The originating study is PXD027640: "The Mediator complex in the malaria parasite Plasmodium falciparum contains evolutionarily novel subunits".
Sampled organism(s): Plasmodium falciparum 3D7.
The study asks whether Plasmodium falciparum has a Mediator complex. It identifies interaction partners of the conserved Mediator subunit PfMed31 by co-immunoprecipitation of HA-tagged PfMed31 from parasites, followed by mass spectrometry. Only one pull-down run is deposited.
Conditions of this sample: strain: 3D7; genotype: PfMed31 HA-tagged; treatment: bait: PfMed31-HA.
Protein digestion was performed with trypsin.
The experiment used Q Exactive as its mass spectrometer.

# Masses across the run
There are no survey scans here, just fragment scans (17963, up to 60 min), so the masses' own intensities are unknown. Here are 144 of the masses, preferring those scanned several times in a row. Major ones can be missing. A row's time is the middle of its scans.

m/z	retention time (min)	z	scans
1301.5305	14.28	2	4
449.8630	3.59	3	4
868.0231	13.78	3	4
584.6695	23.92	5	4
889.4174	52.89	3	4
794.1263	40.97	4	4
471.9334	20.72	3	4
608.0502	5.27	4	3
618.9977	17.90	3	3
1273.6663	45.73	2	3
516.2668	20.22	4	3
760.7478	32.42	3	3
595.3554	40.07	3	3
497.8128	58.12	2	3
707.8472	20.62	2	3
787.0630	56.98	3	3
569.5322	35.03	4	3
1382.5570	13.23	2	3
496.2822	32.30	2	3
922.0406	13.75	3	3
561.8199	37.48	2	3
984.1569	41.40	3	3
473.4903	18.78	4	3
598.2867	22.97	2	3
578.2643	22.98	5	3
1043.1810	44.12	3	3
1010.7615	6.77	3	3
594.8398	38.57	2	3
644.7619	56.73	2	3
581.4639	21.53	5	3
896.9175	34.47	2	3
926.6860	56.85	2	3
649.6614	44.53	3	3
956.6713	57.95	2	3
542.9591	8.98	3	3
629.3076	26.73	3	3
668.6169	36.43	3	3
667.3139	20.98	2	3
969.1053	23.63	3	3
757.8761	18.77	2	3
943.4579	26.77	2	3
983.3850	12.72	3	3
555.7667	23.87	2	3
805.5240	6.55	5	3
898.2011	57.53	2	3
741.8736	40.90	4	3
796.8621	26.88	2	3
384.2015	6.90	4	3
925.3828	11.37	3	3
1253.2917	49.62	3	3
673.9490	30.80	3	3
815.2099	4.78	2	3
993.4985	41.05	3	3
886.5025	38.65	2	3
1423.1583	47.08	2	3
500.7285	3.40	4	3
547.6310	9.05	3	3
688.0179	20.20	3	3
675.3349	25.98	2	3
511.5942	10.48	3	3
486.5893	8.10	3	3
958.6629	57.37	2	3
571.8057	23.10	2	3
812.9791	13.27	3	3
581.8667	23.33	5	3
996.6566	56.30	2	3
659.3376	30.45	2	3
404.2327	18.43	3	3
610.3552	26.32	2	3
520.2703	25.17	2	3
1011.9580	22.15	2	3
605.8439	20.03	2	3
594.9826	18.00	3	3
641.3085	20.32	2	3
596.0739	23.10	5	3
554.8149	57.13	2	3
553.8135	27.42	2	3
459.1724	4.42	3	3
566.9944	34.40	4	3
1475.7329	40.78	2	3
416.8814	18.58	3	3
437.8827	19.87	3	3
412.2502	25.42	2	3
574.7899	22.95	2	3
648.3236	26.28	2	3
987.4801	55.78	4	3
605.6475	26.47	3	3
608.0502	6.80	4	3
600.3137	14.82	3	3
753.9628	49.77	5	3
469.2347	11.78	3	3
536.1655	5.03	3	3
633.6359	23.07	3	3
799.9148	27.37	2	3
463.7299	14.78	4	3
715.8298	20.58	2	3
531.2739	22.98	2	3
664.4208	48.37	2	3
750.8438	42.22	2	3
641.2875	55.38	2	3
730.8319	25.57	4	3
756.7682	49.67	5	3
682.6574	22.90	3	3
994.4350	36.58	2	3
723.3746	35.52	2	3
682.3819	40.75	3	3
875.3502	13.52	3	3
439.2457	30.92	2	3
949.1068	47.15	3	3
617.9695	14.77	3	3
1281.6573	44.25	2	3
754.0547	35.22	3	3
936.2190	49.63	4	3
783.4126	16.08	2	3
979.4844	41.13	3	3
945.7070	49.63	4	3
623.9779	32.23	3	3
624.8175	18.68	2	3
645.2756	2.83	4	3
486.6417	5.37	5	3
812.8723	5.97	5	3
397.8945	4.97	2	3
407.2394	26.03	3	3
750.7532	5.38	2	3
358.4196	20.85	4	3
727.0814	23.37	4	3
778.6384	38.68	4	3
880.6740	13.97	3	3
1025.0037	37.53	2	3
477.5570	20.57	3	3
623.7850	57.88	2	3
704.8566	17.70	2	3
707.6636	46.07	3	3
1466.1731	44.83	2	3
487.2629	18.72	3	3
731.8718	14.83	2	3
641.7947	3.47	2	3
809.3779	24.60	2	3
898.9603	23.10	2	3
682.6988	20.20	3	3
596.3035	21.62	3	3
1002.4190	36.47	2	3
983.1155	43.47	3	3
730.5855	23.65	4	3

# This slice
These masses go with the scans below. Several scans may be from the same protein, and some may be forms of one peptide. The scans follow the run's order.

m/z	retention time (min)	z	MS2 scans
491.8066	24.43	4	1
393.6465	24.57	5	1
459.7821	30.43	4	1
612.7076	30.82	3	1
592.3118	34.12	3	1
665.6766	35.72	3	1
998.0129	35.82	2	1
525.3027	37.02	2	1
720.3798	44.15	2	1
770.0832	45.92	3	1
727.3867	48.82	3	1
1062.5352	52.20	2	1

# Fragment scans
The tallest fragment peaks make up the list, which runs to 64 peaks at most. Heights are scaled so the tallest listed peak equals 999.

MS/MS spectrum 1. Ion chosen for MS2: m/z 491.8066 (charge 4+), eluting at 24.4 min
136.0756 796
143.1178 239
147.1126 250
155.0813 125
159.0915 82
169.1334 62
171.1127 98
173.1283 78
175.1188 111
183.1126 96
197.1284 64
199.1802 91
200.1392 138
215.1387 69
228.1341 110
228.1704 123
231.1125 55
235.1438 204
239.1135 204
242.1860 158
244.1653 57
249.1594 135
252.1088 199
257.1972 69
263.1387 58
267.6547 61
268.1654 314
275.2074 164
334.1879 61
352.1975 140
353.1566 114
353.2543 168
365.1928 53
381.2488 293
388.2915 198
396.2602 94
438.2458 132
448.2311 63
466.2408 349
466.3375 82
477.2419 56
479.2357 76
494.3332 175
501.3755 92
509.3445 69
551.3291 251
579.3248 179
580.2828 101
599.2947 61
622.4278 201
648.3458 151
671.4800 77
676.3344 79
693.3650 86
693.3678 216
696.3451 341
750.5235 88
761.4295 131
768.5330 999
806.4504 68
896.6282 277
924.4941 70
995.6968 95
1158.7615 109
Call: LTHNINLYVKPGLILKK - 99%
Source protein: Nucleolar preribosomal GTPase, putative (PF3D7_0528800, Q8I3H9)
Assigned peaks:
136.0756 796 immonium Y
143.1178 239 internal GL-CO
147.1126 250 y1
155.0813 125 internal PG
159.0915 82 none
169.1334 62 none
171.1127 98 internal GL
173.1283 78 none
175.1188 111 none
183.1126 96 none
197.1284 64 b2-H2O
199.1802 91 none
200.1392 138 internal NI-CO
215.1387 69 b2
228.1341 110 internal NI
228.1704 123 internal VK
231.1125 55 none
235.1438 204 internal YV-CO
239.1135 204 internal TH
242.1860 158 internal LK
244.1653 57 none
249.1594 135 none
252.1088 199 internal HN
257.1972 69 y2-H2O
263.1387 58 internal YV
267.6547 61 none
268.1654 314 internal PGL
275.2074 164 y2
334.1879 61 b3-H2O
352.1975 140 b3
353.1566 114 internal THN
353.2543 168 none
365.1928 53 internal HNI
381.2488 293 internal PGLI
388.2915 198 y3
396.2602 94 internal KPGL
438.2458 132 a4
448.2311 63 b4-H2O
466.2408 349 b4
466.3375 82 none
477.2419 56 none
479.2357 76 internal HNIN
494.3332 175 internal PGLIL
501.3755 92 y4
509.3445 69 none
551.3291 251 a5
579.3248 179 b5
580.2828 101 none
599.2947 61 none
622.4278 201 internal PGLILK
648.3458 151 none
671.4800 77 y6
676.3344 79 b6-NH3
693.3650 86 none
693.3678 216 b6
696.3451 341 none
750.5235 88 none
761.4295 131 none
768.5330 999 y7
806.4504 68 b7
896.6282 277 y8
924.4941 70 none
995.6968 95 y9
1158.7615 109 y10

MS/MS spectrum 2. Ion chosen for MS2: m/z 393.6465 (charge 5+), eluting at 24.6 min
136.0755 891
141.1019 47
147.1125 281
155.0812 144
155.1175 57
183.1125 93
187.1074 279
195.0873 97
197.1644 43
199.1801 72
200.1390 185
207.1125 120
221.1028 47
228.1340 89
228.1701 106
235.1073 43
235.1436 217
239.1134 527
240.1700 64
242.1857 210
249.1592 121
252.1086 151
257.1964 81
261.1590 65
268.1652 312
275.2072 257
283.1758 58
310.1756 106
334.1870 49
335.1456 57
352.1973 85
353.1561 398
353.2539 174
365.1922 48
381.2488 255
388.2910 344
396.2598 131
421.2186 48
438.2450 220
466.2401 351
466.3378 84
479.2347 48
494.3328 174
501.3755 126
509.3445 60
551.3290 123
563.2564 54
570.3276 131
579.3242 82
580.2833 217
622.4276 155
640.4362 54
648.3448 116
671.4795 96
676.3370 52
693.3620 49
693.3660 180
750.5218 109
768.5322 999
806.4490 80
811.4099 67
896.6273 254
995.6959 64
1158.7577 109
The same neutral mass as scan 1, at another charge and at about the same time. Recurring here: that scan's y2, y3, y4, y6, y7, y8, y9 and y10.
Call: LTHNINLYVKPGLILKK - 99%
Source protein: Nucleolar preribosomal GTPase, putative (PF3D7_0528800, Q8I3H9)
Assigned peaks:
136.0755 891 immonium Y
141.1019 47 none
147.1125 281 y1
155.0812 144 internal PG
155.1175 57 none
183.1125 93 none
187.1074 279 none
195.0873 97 none
197.1644 43 none
199.1801 72 none
200.1390 185 internal NI-CO
207.1125 120 none
221.1028 47 internal TH-H2O
228.1340 89 internal NI
228.1701 106 internal VK
235.1073 43 none
235.1436 217 none
239.1134 527 internal TH
240.1700 64 none
242.1857 210 internal LK
249.1592 121 none
252.1086 151 internal HN
257.1964 81 y2-H2O
261.1590 65 none
268.1652 312 internal PGL
275.2072 257 y2
283.1758 58 internal KPG
310.1756 106 none
334.1870 49 b3-H2O
335.1456 57 internal THN-H2O
352.1973 85 b3
353.1561 398 internal THN
353.2539 174 none
365.1922 48 internal HNI
381.2488 255 internal PGLI
388.2910 344 y3
396.2598 131 internal KPGL
421.2186 48 none
438.2450 220 a4
466.2401 351 b4
466.3378 84 none
479.2347 48 internal HNIN
494.3328 174 internal PGLIL
501.3755 126 y4
509.3445 60 none
551.3290 123 a5
563.2564 54 none
570.3276 131 none
579.3242 82 b5
580.2833 217 none
622.4276 155 internal PGLILK
640.4362 54 none
648.3448 116 none
671.4795 96 y6
676.3370 52 b6-NH3
693.3620 49 none
693.3660 180 b6
750.5218 109 none
768.5322 999 y7
806.4490 80 b7
811.4099 67 none
896.6273 254 y8
995.6959 64 y9
1158.7577 109 y10

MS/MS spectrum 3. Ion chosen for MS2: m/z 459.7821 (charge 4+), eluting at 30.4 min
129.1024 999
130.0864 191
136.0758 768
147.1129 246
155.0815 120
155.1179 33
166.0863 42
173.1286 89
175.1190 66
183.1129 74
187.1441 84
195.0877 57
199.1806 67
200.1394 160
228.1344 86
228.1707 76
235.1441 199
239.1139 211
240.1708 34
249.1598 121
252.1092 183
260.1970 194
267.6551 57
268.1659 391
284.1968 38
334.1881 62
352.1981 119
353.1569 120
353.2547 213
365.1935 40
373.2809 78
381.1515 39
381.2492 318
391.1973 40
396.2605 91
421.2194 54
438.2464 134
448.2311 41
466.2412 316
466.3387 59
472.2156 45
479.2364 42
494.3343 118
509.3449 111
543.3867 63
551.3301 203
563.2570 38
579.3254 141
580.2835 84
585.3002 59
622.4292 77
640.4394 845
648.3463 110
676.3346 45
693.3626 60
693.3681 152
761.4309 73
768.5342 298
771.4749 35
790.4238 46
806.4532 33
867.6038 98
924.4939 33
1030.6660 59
Against scan 2, the neutral mass is about 128.10 Da lighter. The peaks in common include scan 2's b3, b4, b5, b6, b7 and y1. Moved by the same mass: that scan's y3 to 260.1970 (y2 here), y4 to 373.2809 (y3 here), y6 to 543.3867 (y5 here), y7 to 640.4394 (y6 here), y8 to 768.5342 (y7 here).
Call: LTHNINLYVKPGLILK - 99%
Source protein: Nucleolar preribosomal GTPase, putative (PF3D7_0528800, Q8I3H9)
Assigned peaks:
129.1024 999 y1-H2O
130.0864 191 y1-NH3
136.0758 768 immonium Y
147.1129 246 y1
155.0815 120 internal PG
155.1179 33 none
166.0863 42 none
173.1286 89 none
175.1190 66 none
183.1129 74 none
187.1441 84 y3++
195.0877 57 none
199.1806 67 none
200.1394 160 internal NI-CO
228.1344 86 internal NI
228.1707 76 internal VK
235.1441 199 none
239.1139 211 internal TH
240.1708 34 none
249.1598 121 none
252.1092 183 internal HN
260.1970 194 y2
267.6551 57 none
268.1659 391 internal PGL
284.1968 38 internal GLI
334.1881 62 b3-H2O
352.1981 119 b3
353.1569 120 internal THN
353.2547 213 none
365.1935 40 internal HNI
373.2809 78 y3
381.1515 39 none
381.2492 318 internal PGLI
391.1973 40 internal NLY
396.2605 91 internal KPGL
421.2194 54 none
438.2464 134 a4
448.2311 41 b4-H2O
466.2412 316 b4
466.3387 59 none
472.2156 45 none
479.2364 42 internal HNIN
494.3343 118 internal PGLIL
509.3449 111 none
543.3867 63 y5
551.3301 203 a5
563.2570 38 none
579.3254 141 b5
580.2835 84 none
585.3002 59 none
622.4292 77 none
640.4394 845 y6
648.3463 110 none
676.3346 45 none
693.3626 60 none
693.3681 152 b6
761.4309 73 none
768.5342 298 y7
771.4749 35 none
790.4238 46 none
806.4532 33 b7
867.6038 98 y8
924.4939 33 none
1030.6660 59 y9

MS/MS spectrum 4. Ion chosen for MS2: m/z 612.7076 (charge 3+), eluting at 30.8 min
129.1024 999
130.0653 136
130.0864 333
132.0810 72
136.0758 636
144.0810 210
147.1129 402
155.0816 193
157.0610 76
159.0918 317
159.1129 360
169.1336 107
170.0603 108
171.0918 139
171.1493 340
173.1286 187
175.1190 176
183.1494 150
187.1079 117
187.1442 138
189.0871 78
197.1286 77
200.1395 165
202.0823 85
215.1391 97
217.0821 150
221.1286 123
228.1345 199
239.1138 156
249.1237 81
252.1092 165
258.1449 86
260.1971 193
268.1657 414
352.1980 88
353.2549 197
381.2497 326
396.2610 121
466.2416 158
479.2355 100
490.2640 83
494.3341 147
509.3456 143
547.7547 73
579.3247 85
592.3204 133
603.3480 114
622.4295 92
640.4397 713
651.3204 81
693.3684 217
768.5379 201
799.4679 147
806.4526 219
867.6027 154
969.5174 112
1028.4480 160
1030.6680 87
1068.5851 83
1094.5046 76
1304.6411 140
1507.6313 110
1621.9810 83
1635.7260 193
The same neutral mass as scan 3, in a different charge state and at about the same time. Recurring here: that scan's b7, y1, y2, y3++, y6, y7, y8 and y9.
Call: LTHNINLYVKPGLILK - 99%
Source protein: Nucleolar preribosomal GTPase, putative (PF3D7_0528800, Q8I3H9)
Assigned peaks:
129.1024 999 y1-H2O
130.0653 136 none
130.0864 333 y1-NH3
132.0810 72 none
136.0758 636 immonium Y
144.0810 210 none
147.1129 402 y1
155.0816 193 none
157.0610 76 none
159.0918 317 none
159.1129 360 none
169.1336 107 none
170.0603 108 none
171.0918 139 none
171.1493 340 none
173.1286 187 none
175.1190 176 none
183.1494 150 none
187.1079 117 none
187.1442 138 y3++
189.0871 78 none
197.1286 77 b2-H2O
200.1395 165 none
202.0823 85 none
215.1391 97 b2
217.0821 150 none
221.1286 123 none
228.1345 199 none
239.1138 156 none
249.1237 81 none
252.1092 165 none
258.1449 86 none
260.1971 193 y2
268.1657 414 internal PGL
352.1980 88 b3
353.2549 197 none
381.2497 326 internal PGLI
396.2610 121 internal KPGL
466.2416 158 b4
479.2355 100 internal HNIN
490.2640 83 internal NLYV
494.3341 147 internal PGLIL
509.3456 143 none
547.7547 73 none
579.3247 85 b5
592.3204 133 none
603.3480 114 none
622.4295 92 none
640.4397 713 y6
651.3204 81 none
693.3684 217 b6
768.5379 201 y7
799.4679 147 none
806.4526 219 b7
867.6027 154 y8
969.5174 112 b8
1028.4480 160 none
1030.6680 87 y9
1068.5851 83 b9
1094.5046 76 none
1304.6411 140 none
1507.6313 110 none
1621.9810 83 y14
1635.7260 193 none

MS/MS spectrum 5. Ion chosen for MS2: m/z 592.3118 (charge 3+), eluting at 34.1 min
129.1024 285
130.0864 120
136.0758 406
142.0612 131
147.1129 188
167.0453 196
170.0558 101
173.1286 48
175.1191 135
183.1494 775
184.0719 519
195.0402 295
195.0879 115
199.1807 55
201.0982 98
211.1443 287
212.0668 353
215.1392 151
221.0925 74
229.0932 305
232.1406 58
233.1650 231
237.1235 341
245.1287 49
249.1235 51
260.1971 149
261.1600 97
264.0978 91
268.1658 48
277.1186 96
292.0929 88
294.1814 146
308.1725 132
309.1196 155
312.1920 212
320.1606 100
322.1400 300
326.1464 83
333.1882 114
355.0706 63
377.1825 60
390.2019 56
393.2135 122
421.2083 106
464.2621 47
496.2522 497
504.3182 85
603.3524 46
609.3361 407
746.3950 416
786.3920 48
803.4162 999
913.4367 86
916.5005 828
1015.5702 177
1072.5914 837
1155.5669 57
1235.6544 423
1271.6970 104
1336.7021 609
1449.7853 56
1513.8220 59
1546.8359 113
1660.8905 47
Call: NNPITYGVIGHIYTGR - 99%
Source protein: Nucleolar preribosomal GTPase, putative (PF3D7_0528800, Q8I3H9)
Assigned peaks:
129.1024 285 none
130.0864 120 none
136.0758 406 immonium Y
142.0612 131 none
147.1129 188 none
167.0453 196 none
170.0558 101 none
173.1286 48 none
175.1191 135 y1
183.1494 775 internal PI-CO
184.0719 519 none
195.0402 295 none
195.0879 115 internal GH
199.1807 55 none
201.0982 98 a2
211.1443 287 internal PI
212.0668 353 b2-NH3
215.1392 151 internal IT
221.0925 74 internal YG
229.0932 305 b2
232.1406 58 y2
233.1650 231 none
237.1235 341 none
245.1287 49 none
249.1235 51 none
260.1971 149 none
261.1600 97 none
264.0978 91 none
268.1658 48 none
277.1186 96 none
292.0929 88 none
294.1814 146 internal PIT-H2O
308.1725 132 internal IGH
309.1196 155 b3-NH3
312.1920 212 internal PIT
320.1606 100 internal YGV
322.1400 300 internal TYG
326.1464 83 b3
333.1882 114 y3
355.0706 63 none
377.1825 60 none
390.2019 56 none
393.2135 122 none
421.2083 106 internal TYGV
464.2621 47 none
496.2522 497 y4
504.3182 85 none
603.3524 46 none
609.3361 407 y5
746.3950 416 y6
786.3920 48 y7-NH3
803.4162 999 y7
913.4367 86 none
916.5005 828 y8
1015.5702 177 y9
1072.5914 837 y10
1155.5669 57 none
1235.6544 423 y11
1271.6970 104 none
1336.7021 609 y12
1449.7853 56 y13
1513.8220 59 none
1546.8359 113 y14
1660.8905 47 y15

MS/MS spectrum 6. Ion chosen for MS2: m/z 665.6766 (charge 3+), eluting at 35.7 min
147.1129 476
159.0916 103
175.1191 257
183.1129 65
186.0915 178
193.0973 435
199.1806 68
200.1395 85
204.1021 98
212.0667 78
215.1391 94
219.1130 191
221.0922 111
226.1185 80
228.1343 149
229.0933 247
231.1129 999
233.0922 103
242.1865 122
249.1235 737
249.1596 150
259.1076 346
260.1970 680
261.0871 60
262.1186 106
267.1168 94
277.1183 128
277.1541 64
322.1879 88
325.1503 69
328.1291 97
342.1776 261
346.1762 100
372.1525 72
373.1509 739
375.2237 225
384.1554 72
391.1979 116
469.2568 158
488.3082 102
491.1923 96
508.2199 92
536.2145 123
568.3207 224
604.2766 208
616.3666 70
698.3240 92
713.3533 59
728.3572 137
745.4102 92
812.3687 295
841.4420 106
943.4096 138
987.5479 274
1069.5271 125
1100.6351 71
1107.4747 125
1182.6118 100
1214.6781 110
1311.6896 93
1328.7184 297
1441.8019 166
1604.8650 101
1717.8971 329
Call: EFNYINNLKNEQIDIK - 99%
Source protein: Nucleolar preribosomal GTPase, putative (PF3D7_0528800, Q8I3H9)
Assigned peaks:
147.1129 476 y1
159.0916 103 none
175.1191 257 none
183.1129 65 none
186.0915 178 none
193.0973 435 none
199.1806 68 none
200.1395 85 internal IN-CO
204.1021 98 none
212.0667 78 none
215.1391 94 none
219.1130 191 none
221.0922 111 none
226.1185 80 none
228.1343 149 internal IN
229.0933 247 internal NN
231.1129 999 none
233.0922 103 none
242.1865 122 y2-H2O
249.1235 737 a2
249.1596 150 internal YI-CO
259.1076 346 b2-H2O
260.1970 680 y2
261.0871 60 none
262.1186 106 internal FN
267.1168 94 none
277.1183 128 b2
277.1541 64 internal YI
322.1879 88 none
325.1503 69 none
328.1291 97 none
342.1776 261 internal INN
346.1762 100 none
372.1525 72 internal NEQ
373.1509 739 b3-H2O
375.2237 225 y3
384.1554 72 none
391.1979 116 internal NYI
469.2568 158 none
488.3082 102 y4
491.1923 96 none
508.2199 92 none
536.2145 123 b4-H2O
568.3207 224 none
604.2766 208 none
616.3666 70 y5
698.3240 92 none
713.3533 59 none
728.3572 137 none
745.4102 92 y6
812.3687 295 none
841.4420 106 y7-H2O
943.4096 138 none
987.5479 274 y8
1069.5271 125 none
1100.6351 71 y9
1107.4747 125 none
1182.6118 100 none
1214.6781 110 y10
1311.6896 93 y11-NH3
1328.7184 297 y11
1441.8019 166 y12
1604.8650 101 y13
1717.8971 329 none

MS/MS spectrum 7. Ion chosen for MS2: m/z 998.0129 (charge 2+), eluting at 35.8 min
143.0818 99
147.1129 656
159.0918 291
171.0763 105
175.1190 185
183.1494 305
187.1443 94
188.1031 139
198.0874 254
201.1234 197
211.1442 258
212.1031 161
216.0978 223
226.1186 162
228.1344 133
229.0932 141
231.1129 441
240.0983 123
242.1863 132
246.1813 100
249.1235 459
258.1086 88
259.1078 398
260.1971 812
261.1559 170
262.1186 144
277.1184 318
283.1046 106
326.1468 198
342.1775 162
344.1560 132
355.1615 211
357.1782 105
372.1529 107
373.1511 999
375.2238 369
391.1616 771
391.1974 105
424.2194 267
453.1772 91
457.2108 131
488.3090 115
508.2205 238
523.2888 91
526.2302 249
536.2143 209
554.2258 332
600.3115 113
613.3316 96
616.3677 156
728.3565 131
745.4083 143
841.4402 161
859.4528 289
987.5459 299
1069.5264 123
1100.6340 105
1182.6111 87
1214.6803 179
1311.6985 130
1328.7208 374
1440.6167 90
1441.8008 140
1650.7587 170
Same neutral mass as scan 6, in a different charge state and at about the same time. Recurring here: that scan's y4, y5, y6, y8, y9, y10, y11 and y12.
Call: EFNYINNLKNEQIDIK - 99%
Source protein: Nucleolar preribosomal GTPase, putative (PF3D7_0528800, Q8I3H9)
Assigned peaks:
143.0818 99 none
147.1129 656 y1
159.0918 291 none
171.0763 105 none
175.1190 185 none
183.1494 305 none
187.1443 94 none
188.1031 139 none
198.0874 254 none
201.1234 197 none
211.1442 258 none
212.1031 161 none
216.0978 223 none
226.1186 162 none
228.1344 133 internal IN
229.0932 141 internal NN
231.1129 441 none
240.0983 123 internal EQ-H2O
242.1863 132 y2-H2O
246.1813 100 none
249.1235 459 a2
258.1086 88 internal EQ
259.1078 398 b2-H2O
260.1971 812 y2
261.1559 170 none
262.1186 144 internal FN
277.1184 318 b2
283.1046 106 none
326.1468 198 none
342.1775 162 internal INN
344.1560 132 none
355.1615 211 none
357.1782 105 internal QID
372.1529 107 internal NEQ
373.1511 999 b3-H2O
375.2238 369 y3
391.1616 771 b3
391.1974 105 internal NYI
424.2194 267 none
453.1772 91 none
457.2108 131 none
488.3090 115 y4
508.2205 238 none
523.2888 91 none
526.2302 249 a4
536.2143 209 b4-H2O
554.2258 332 b4
600.3115 113 none
613.3316 96 none
616.3677 156 y5
728.3565 131 none
745.4083 143 y6
841.4402 161 y7-H2O
859.4528 289 y7
987.5459 299 y8
1069.5264 123 none
1100.6340 105 y9
1182.6111 87 none
1214.6803 179 y10
1311.6985 130 y11-NH3
1328.7208 374 y11
1440.6167 90 none
1441.8008 140 y12
1650.7587 170 none

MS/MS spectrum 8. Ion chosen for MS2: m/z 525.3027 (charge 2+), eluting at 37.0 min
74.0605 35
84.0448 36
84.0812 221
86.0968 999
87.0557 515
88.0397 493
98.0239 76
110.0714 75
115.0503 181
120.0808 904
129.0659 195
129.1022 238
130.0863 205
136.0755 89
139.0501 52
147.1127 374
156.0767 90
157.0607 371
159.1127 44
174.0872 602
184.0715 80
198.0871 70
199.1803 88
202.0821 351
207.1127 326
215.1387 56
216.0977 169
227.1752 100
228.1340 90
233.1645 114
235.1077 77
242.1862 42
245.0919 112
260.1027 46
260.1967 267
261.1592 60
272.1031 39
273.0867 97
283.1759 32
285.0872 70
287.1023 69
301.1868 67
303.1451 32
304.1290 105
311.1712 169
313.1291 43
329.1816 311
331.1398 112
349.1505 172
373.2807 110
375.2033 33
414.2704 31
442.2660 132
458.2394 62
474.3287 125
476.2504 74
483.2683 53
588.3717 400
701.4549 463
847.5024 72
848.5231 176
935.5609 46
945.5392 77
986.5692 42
Call: NSFINTLLK - 99%
Source protein: Nucleolar preribosomal GTPase, putative (PF3D7_0528800, Q8I3H9)
Assigned peaks:
74.0605 35 immonium T
84.0448 36 none
84.0812 221 immonium K-NH3
86.0968 999 immonium L/I
87.0557 515 a1
88.0397 493 none
98.0239 76 none
110.0714 75 none
115.0503 181 none
120.0808 904 immonium F
129.0659 195 none
129.1022 238 y1-H2O
130.0863 205 y1-NH3
136.0755 89 none
139.0501 52 none
147.1127 374 y1
156.0767 90 none
157.0607 371 none
159.1127 44 none
174.0872 602 a2
184.0715 80 b2-H2O
198.0871 70 internal NT-H2O
199.1803 88 internal LL-CO
202.0821 351 b2
207.1127 326 internal SF-CO
215.1387 56 internal TL
216.0977 169 internal NT
227.1752 100 internal LL
228.1340 90 internal IN
233.1645 114 internal FI-CO
235.1077 77 internal SF
242.1862 42 y2-H2O
245.0919 112 none
260.1027 46 none
260.1967 267 y2
261.1592 60 internal FI
272.1031 39 none
273.0867 97 none
283.1759 32 none
285.0872 70 none
287.1023 69 none
301.1868 67 none
303.1451 32 none
304.1290 105 none
311.1712 169 internal INT-H2O
313.1291 43 none
329.1816 311 internal INT
331.1398 112 b3-H2O
349.1505 172 b3
373.2807 110 y3
375.2033 33 internal FIN
414.2704 31 none
442.2660 132 internal INTL
458.2394 62 none
474.3287 125 y4
476.2504 74 internal FINT
483.2683 53 none
588.3717 400 y5
701.4549 463 y6
847.5024 72 none
848.5231 176 y7
935.5609 46 y8
945.5392 77 none
986.5692 42 none

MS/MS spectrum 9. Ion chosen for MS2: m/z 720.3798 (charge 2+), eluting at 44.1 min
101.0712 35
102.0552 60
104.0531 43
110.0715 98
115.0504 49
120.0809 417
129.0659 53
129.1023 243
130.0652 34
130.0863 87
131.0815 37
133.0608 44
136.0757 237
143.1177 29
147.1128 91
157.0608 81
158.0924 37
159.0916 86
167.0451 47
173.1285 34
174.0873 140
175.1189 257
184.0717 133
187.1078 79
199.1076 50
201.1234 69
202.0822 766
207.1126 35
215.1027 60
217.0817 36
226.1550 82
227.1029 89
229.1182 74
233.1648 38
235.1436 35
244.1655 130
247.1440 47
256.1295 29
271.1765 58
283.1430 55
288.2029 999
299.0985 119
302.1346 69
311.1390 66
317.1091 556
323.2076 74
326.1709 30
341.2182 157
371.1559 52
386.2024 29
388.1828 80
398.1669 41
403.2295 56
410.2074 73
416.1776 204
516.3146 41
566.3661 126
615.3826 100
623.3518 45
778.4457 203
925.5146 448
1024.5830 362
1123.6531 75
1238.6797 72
Call: NSDVVFYVIDIR - 99%
Source protein: Nucleolar preribosomal GTPase, putative (PF3D7_0528800, Q8I3H9)
Assigned peaks:
101.0712 35 none
102.0552 60 none
104.0531 43 none
110.0715 98 none
115.0504 49 none
120.0809 417 immonium F
129.0659 53 none
129.1023 243 none
130.0652 34 none
130.0863 87 none
131.0815 37 none
133.0608 44 none
136.0757 237 immonium Y
143.1177 29 none
147.1128 91 none
157.0608 81 none
158.0924 37 y1-NH3
159.0916 86 none
167.0451 47 none
173.1285 34 none
174.0873 140 a2
175.1189 257 y1
184.0717 133 b2-H2O
187.1078 79 internal DV-CO
199.1076 50 none
201.1234 69 internal ID-CO
202.0822 766 b2
207.1126 35 none
215.1027 60 internal DV
217.0817 36 none
226.1550 82 none
227.1029 89 none
229.1182 74 internal ID
233.1648 38 none
235.1436 35 none
244.1655 130 none
247.1440 47 internal VF
256.1295 29 none
271.1765 58 y2-NH3
283.1430 55 internal FY-CO
288.2029 999 y2
299.0985 119 b3-H2O
302.1346 69 internal SDV
311.1390 66 internal FY
317.1091 556 b3
323.2076 74 none
326.1709 30 none
341.2182 157 none
371.1559 52 none
386.2024 29 y3-NH3
388.1828 80 a4
398.1669 41 b4-H2O
403.2295 56 y3
410.2074 73 internal VFY
416.1776 204 b4
516.3146 41 y4
566.3661 126 none
615.3826 100 y5
623.3518 45 none
778.4457 203 y6
925.5146 448 y7
1024.5830 362 y8
1123.6531 75 y9
1238.6797 72 y10

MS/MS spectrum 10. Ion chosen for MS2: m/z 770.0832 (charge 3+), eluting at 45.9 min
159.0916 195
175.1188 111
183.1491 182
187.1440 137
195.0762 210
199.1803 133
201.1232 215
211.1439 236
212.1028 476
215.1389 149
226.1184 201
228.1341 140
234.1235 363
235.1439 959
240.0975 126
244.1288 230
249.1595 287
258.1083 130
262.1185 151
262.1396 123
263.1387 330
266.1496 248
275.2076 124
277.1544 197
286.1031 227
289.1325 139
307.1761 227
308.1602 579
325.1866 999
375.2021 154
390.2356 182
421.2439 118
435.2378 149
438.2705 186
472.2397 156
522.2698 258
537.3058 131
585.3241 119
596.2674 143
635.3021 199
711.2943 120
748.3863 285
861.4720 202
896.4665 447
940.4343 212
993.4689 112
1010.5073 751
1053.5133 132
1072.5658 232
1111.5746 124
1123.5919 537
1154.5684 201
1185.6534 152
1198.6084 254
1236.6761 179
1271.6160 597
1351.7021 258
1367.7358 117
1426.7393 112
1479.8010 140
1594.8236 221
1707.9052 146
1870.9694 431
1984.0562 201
Call: NPLIYLDKDIINFINSC[Carbamidomethyl]KK - 99%
Source protein: Nucleolar preribosomal GTPase, putative (PF3D7_0528800, Q8I3H9)
Assigned peaks:
159.0916 195 none
175.1188 111 none
183.1491 182 internal PL-CO
187.1440 137 none
195.0762 210 b2-NH3
199.1803 133 none
201.1232 215 none
211.1439 236 internal PL
212.1028 476 b2
215.1389 149 none
226.1184 201 none
228.1341 140 internal IN
234.1235 363 internal NF-CO
235.1439 959 none
240.0975 126 none
244.1288 230 internal DK
249.1595 287 internal IY-CO
258.1083 130 none
262.1185 151 internal NF
262.1396 123 none
263.1387 330 none
266.1496 248 none
275.2076 124 y2
277.1544 197 internal IY
286.1031 227 none
289.1325 139 internal C[Carbamidomethyl]K
307.1761 227 b3-H2O
308.1602 579 b3-NH3
325.1866 999 b3
375.2021 154 y6++
390.2356 182 none
421.2439 118 b4-NH3
435.2378 149 y3
438.2705 186 b4
472.2397 156 internal LDKD
522.2698 258 y4
537.3058 131 none
585.3241 119 none
596.2674 143 none
635.3021 199 none
711.2943 120 none
748.3863 285 none
861.4720 202 none
896.4665 447 y7
940.4343 212 none
993.4689 112 none
1010.5073 751 y8
1053.5133 132 none
1072.5658 232 b9
1111.5746 124 none
1123.5919 537 y9
1154.5684 201 none
1185.6534 152 b10
1198.6084 254 none
1236.6761 179 y10
1271.6160 597 none
1351.7021 258 y11
1367.7358 117 none
1426.7393 112 none
1479.8010 140 y12
1594.8236 221 y13
1707.9052 146 y14
1870.9694 431 y15
1984.0562 201 y16
Looks chimeric with: YVLDC[Carbamidomethyl]TKPVKDTILDISGLEQFFKDK (4+), giving y2 262.1396, b2 263.1387, y3 390.2356, y4 537.3058, y9 1111.5746, y10 1198.6084

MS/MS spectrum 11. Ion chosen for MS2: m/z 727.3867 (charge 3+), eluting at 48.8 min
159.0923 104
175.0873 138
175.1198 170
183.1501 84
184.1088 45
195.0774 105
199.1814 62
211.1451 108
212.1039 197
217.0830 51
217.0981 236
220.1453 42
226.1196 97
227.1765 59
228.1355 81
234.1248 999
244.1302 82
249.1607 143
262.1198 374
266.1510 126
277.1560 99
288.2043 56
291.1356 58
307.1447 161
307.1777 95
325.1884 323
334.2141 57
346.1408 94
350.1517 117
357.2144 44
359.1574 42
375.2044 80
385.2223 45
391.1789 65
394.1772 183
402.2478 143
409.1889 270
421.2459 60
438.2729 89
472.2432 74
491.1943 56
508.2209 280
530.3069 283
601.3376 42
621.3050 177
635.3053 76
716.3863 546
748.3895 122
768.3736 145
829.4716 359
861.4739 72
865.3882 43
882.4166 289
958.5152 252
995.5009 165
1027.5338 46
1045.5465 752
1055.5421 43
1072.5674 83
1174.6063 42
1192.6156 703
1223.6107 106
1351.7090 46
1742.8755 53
Compared with scan 10, this peptide measures about 128.09 Da lighter. Shared peaks include that scan's b2, b3, b4 and b9. Moved by the same mass: scan 10's y3 to 307.1447 (y2 here), y4 to 394.1772 (y3 here), y7 to 768.3736 (y6 here), y8 to 882.4166 (y7 here), y9 to 995.5009 (y8 here).
Call: NPLIYLDKDIINFINSC[Carbamidomethyl]K - 99%
Source protein: Nucleolar preribosomal GTPase, putative (PF3D7_0528800, Q8I3H9)
Assigned peaks:
159.0923 104 none
175.0873 138 none
175.1198 170 none
183.1501 84 none
184.1088 45 a2
195.0774 105 b2-NH3
199.1814 62 none
211.1451 108 none
212.1039 197 b2
217.0830 51 none
217.0981 236 none
220.1453 42 none
226.1196 97 none
227.1765 59 none
228.1355 81 none
234.1248 999 none
244.1302 82 none
249.1607 143 none
262.1198 374 none
266.1510 126 none
277.1560 99 none
288.2043 56 none
291.1356 58 none
307.1447 161 y2
307.1777 95 b3-H2O
325.1884 323 b3
334.2141 57 none
346.1408 94 none
350.1517 117 none
357.2144 44 internal LDK
359.1574 42 internal DKD
375.2044 80 internal INF
385.2223 45 none
391.1789 65 none
394.1772 183 y3
402.2478 143 none
409.1889 270 none
421.2459 60 b4-NH3
438.2729 89 b4
472.2432 74 internal LDKD
491.1943 56 y4-NH3
508.2209 280 y4
530.3069 283 none
601.3376 42 b5
621.3050 177 y5
635.3053 76 none
716.3863 546 none
748.3895 122 none
768.3736 145 y6
829.4716 359 none
861.4739 72 none
865.3882 43 y7-NH3
882.4166 289 y7
958.5152 252 none
995.5009 165 y8
1027.5338 46 none
1045.5465 752 none
1055.5421 43 b9-NH3
1072.5674 83 b9
1174.6063 42 none
1192.6156 703 none
1223.6107 106 y10
1351.7090 46 y11
1742.8755 53 y14
Looks chimeric with: NFFSELWQNIR (2+), giving y1 175.1198, b2 262.1198, y2 288.2043, y3 402.2478, b3 409.1889, y4 530.3069, y5 716.3863, y6 829.4716, y7 958.5152, y8 1045.5465, y9 1192.6156

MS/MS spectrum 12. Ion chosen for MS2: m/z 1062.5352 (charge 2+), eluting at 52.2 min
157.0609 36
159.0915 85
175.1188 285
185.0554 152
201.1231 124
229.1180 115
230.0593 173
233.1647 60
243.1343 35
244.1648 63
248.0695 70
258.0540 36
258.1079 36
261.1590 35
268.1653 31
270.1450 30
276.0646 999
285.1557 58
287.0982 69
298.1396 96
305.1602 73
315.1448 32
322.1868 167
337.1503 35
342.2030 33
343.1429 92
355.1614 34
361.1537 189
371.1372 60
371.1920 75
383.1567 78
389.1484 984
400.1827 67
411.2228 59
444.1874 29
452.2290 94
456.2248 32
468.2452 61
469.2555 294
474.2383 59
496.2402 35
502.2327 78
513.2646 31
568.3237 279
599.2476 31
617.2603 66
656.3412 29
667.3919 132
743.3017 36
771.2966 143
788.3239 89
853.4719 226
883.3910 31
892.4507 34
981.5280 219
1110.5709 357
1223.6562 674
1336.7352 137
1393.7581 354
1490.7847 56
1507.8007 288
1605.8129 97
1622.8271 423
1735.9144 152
Call: C[Carbamidomethyl]DLLDNGIIEQWVVFFR - 99%
Source protein: Nucleolar preribosomal GTPase, putative (PF3D7_0528800, Q8I3H9)
Assigned peaks:
157.0609 36 none
159.0915 85 immonium W
175.1188 285 y1
185.0554 152 none
201.1231 124 internal DL-CO
229.1180 115 internal DL
230.0593 173 none
233.1647 60 none
243.1343 35 internal IE
244.1648 63 none
248.0695 70 a2
258.0540 36 b2-H2O
258.1079 36 internal EQ
261.1590 35 none
268.1653 31 none
270.1450 30 none
276.0646 999 b2
285.1557 58 internal NGI
287.0982 69 internal DNG
298.1396 96 none
305.1602 73 y2-NH3
315.1448 32 internal QW
322.1868 167 y2
337.1503 35 none
342.2030 33 internal DLL
343.1429 92 none
355.1614 34 none
361.1537 189 a3
371.1372 60 b3-H2O
371.1920 75 internal IEQ
383.1567 78 none
389.1484 984 b3
400.1827 67 internal LDNG
411.2228 59 none
444.1874 29 internal EQW
452.2290 94 y3-NH3
456.2248 32 none
468.2452 61 none
469.2555 294 y3
474.2383 59 a4
496.2402 35 none
502.2327 78 b4
513.2646 31 none
568.3237 279 y4
599.2476 31 b5-H2O
617.2603 66 b5
656.3412 29 none
667.3919 132 y5
743.3017 36 none
771.2966 143 b7-NH3
788.3239 89 b7
853.4719 226 y6
883.3910 31 b8-H2O
892.4507 34 none
981.5280 219 y7
1110.5709 357 y8
1223.6562 674 y9
1336.7352 137 y10
1393.7581 354 y11
1490.7847 56 y12-NH3
1507.8007 288 y12
1605.8129 97 y13-NH3
1622.8271 423 y13
1735.9144 152 y14

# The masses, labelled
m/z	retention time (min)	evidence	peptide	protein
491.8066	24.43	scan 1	LTHNINLYVKPGLILKK	Nucleolar preribosomal GTPase, putative (Q8I3H9)
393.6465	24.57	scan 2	LTHNINLYVKPGLILKK	Nucleolar preribosomal GTPase, putative (Q8I3H9)
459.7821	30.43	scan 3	LTHNINLYVKPGLILK	Nucleolar preribosomal GTPase, putative (Q8I3H9)
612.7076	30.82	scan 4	LTHNINLYVKPGLILK	Nucleolar preribosomal GTPase, putative (Q8I3H9)
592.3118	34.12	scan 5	NNPITYGVIGHIYTGR	Nucleolar preribosomal GTPase, putative (Q8I3H9)
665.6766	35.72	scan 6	EFNYINNLKNEQIDIK	Nucleolar preribosomal GTPase, putative (Q8I3H9)
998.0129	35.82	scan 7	EFNYINNLKNEQIDIK	Nucleolar preribosomal GTPase, putative (Q8I3H9)
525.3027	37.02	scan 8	NSFINTLLK	Nucleolar preribosomal GTPase, putative (Q8I3H9)
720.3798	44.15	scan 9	NSDVVFYVIDIR	Nucleolar preribosomal GTPase, putative (Q8I3H9)
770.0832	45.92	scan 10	NPLIYLDKDIINFINSC[Carbamidomethyl]KK	Nucleolar preribosomal GTPase, putative (Q8I3H9)
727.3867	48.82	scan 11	NPLIYLDKDIINFINSC[Carbamidomethyl]K	Nucleolar preribosomal GTPase, putative (Q8I3H9)
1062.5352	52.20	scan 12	C[Carbamidomethyl]DLLDNGIIEQWVVFFR	Nucleolar preribosomal GTPase, putative (Q8I3H9)

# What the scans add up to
- Scans 1, 2, 3, 4, 5, 6, 7, 8, 9, 10, 11 and 12: 9 peptides of Nucleolar preribosomal GTPase, putative (PF3D7_0528800, Q8I3H9). These scans cover residues 185-215, 224-240 and 306-363 of its 537 residues.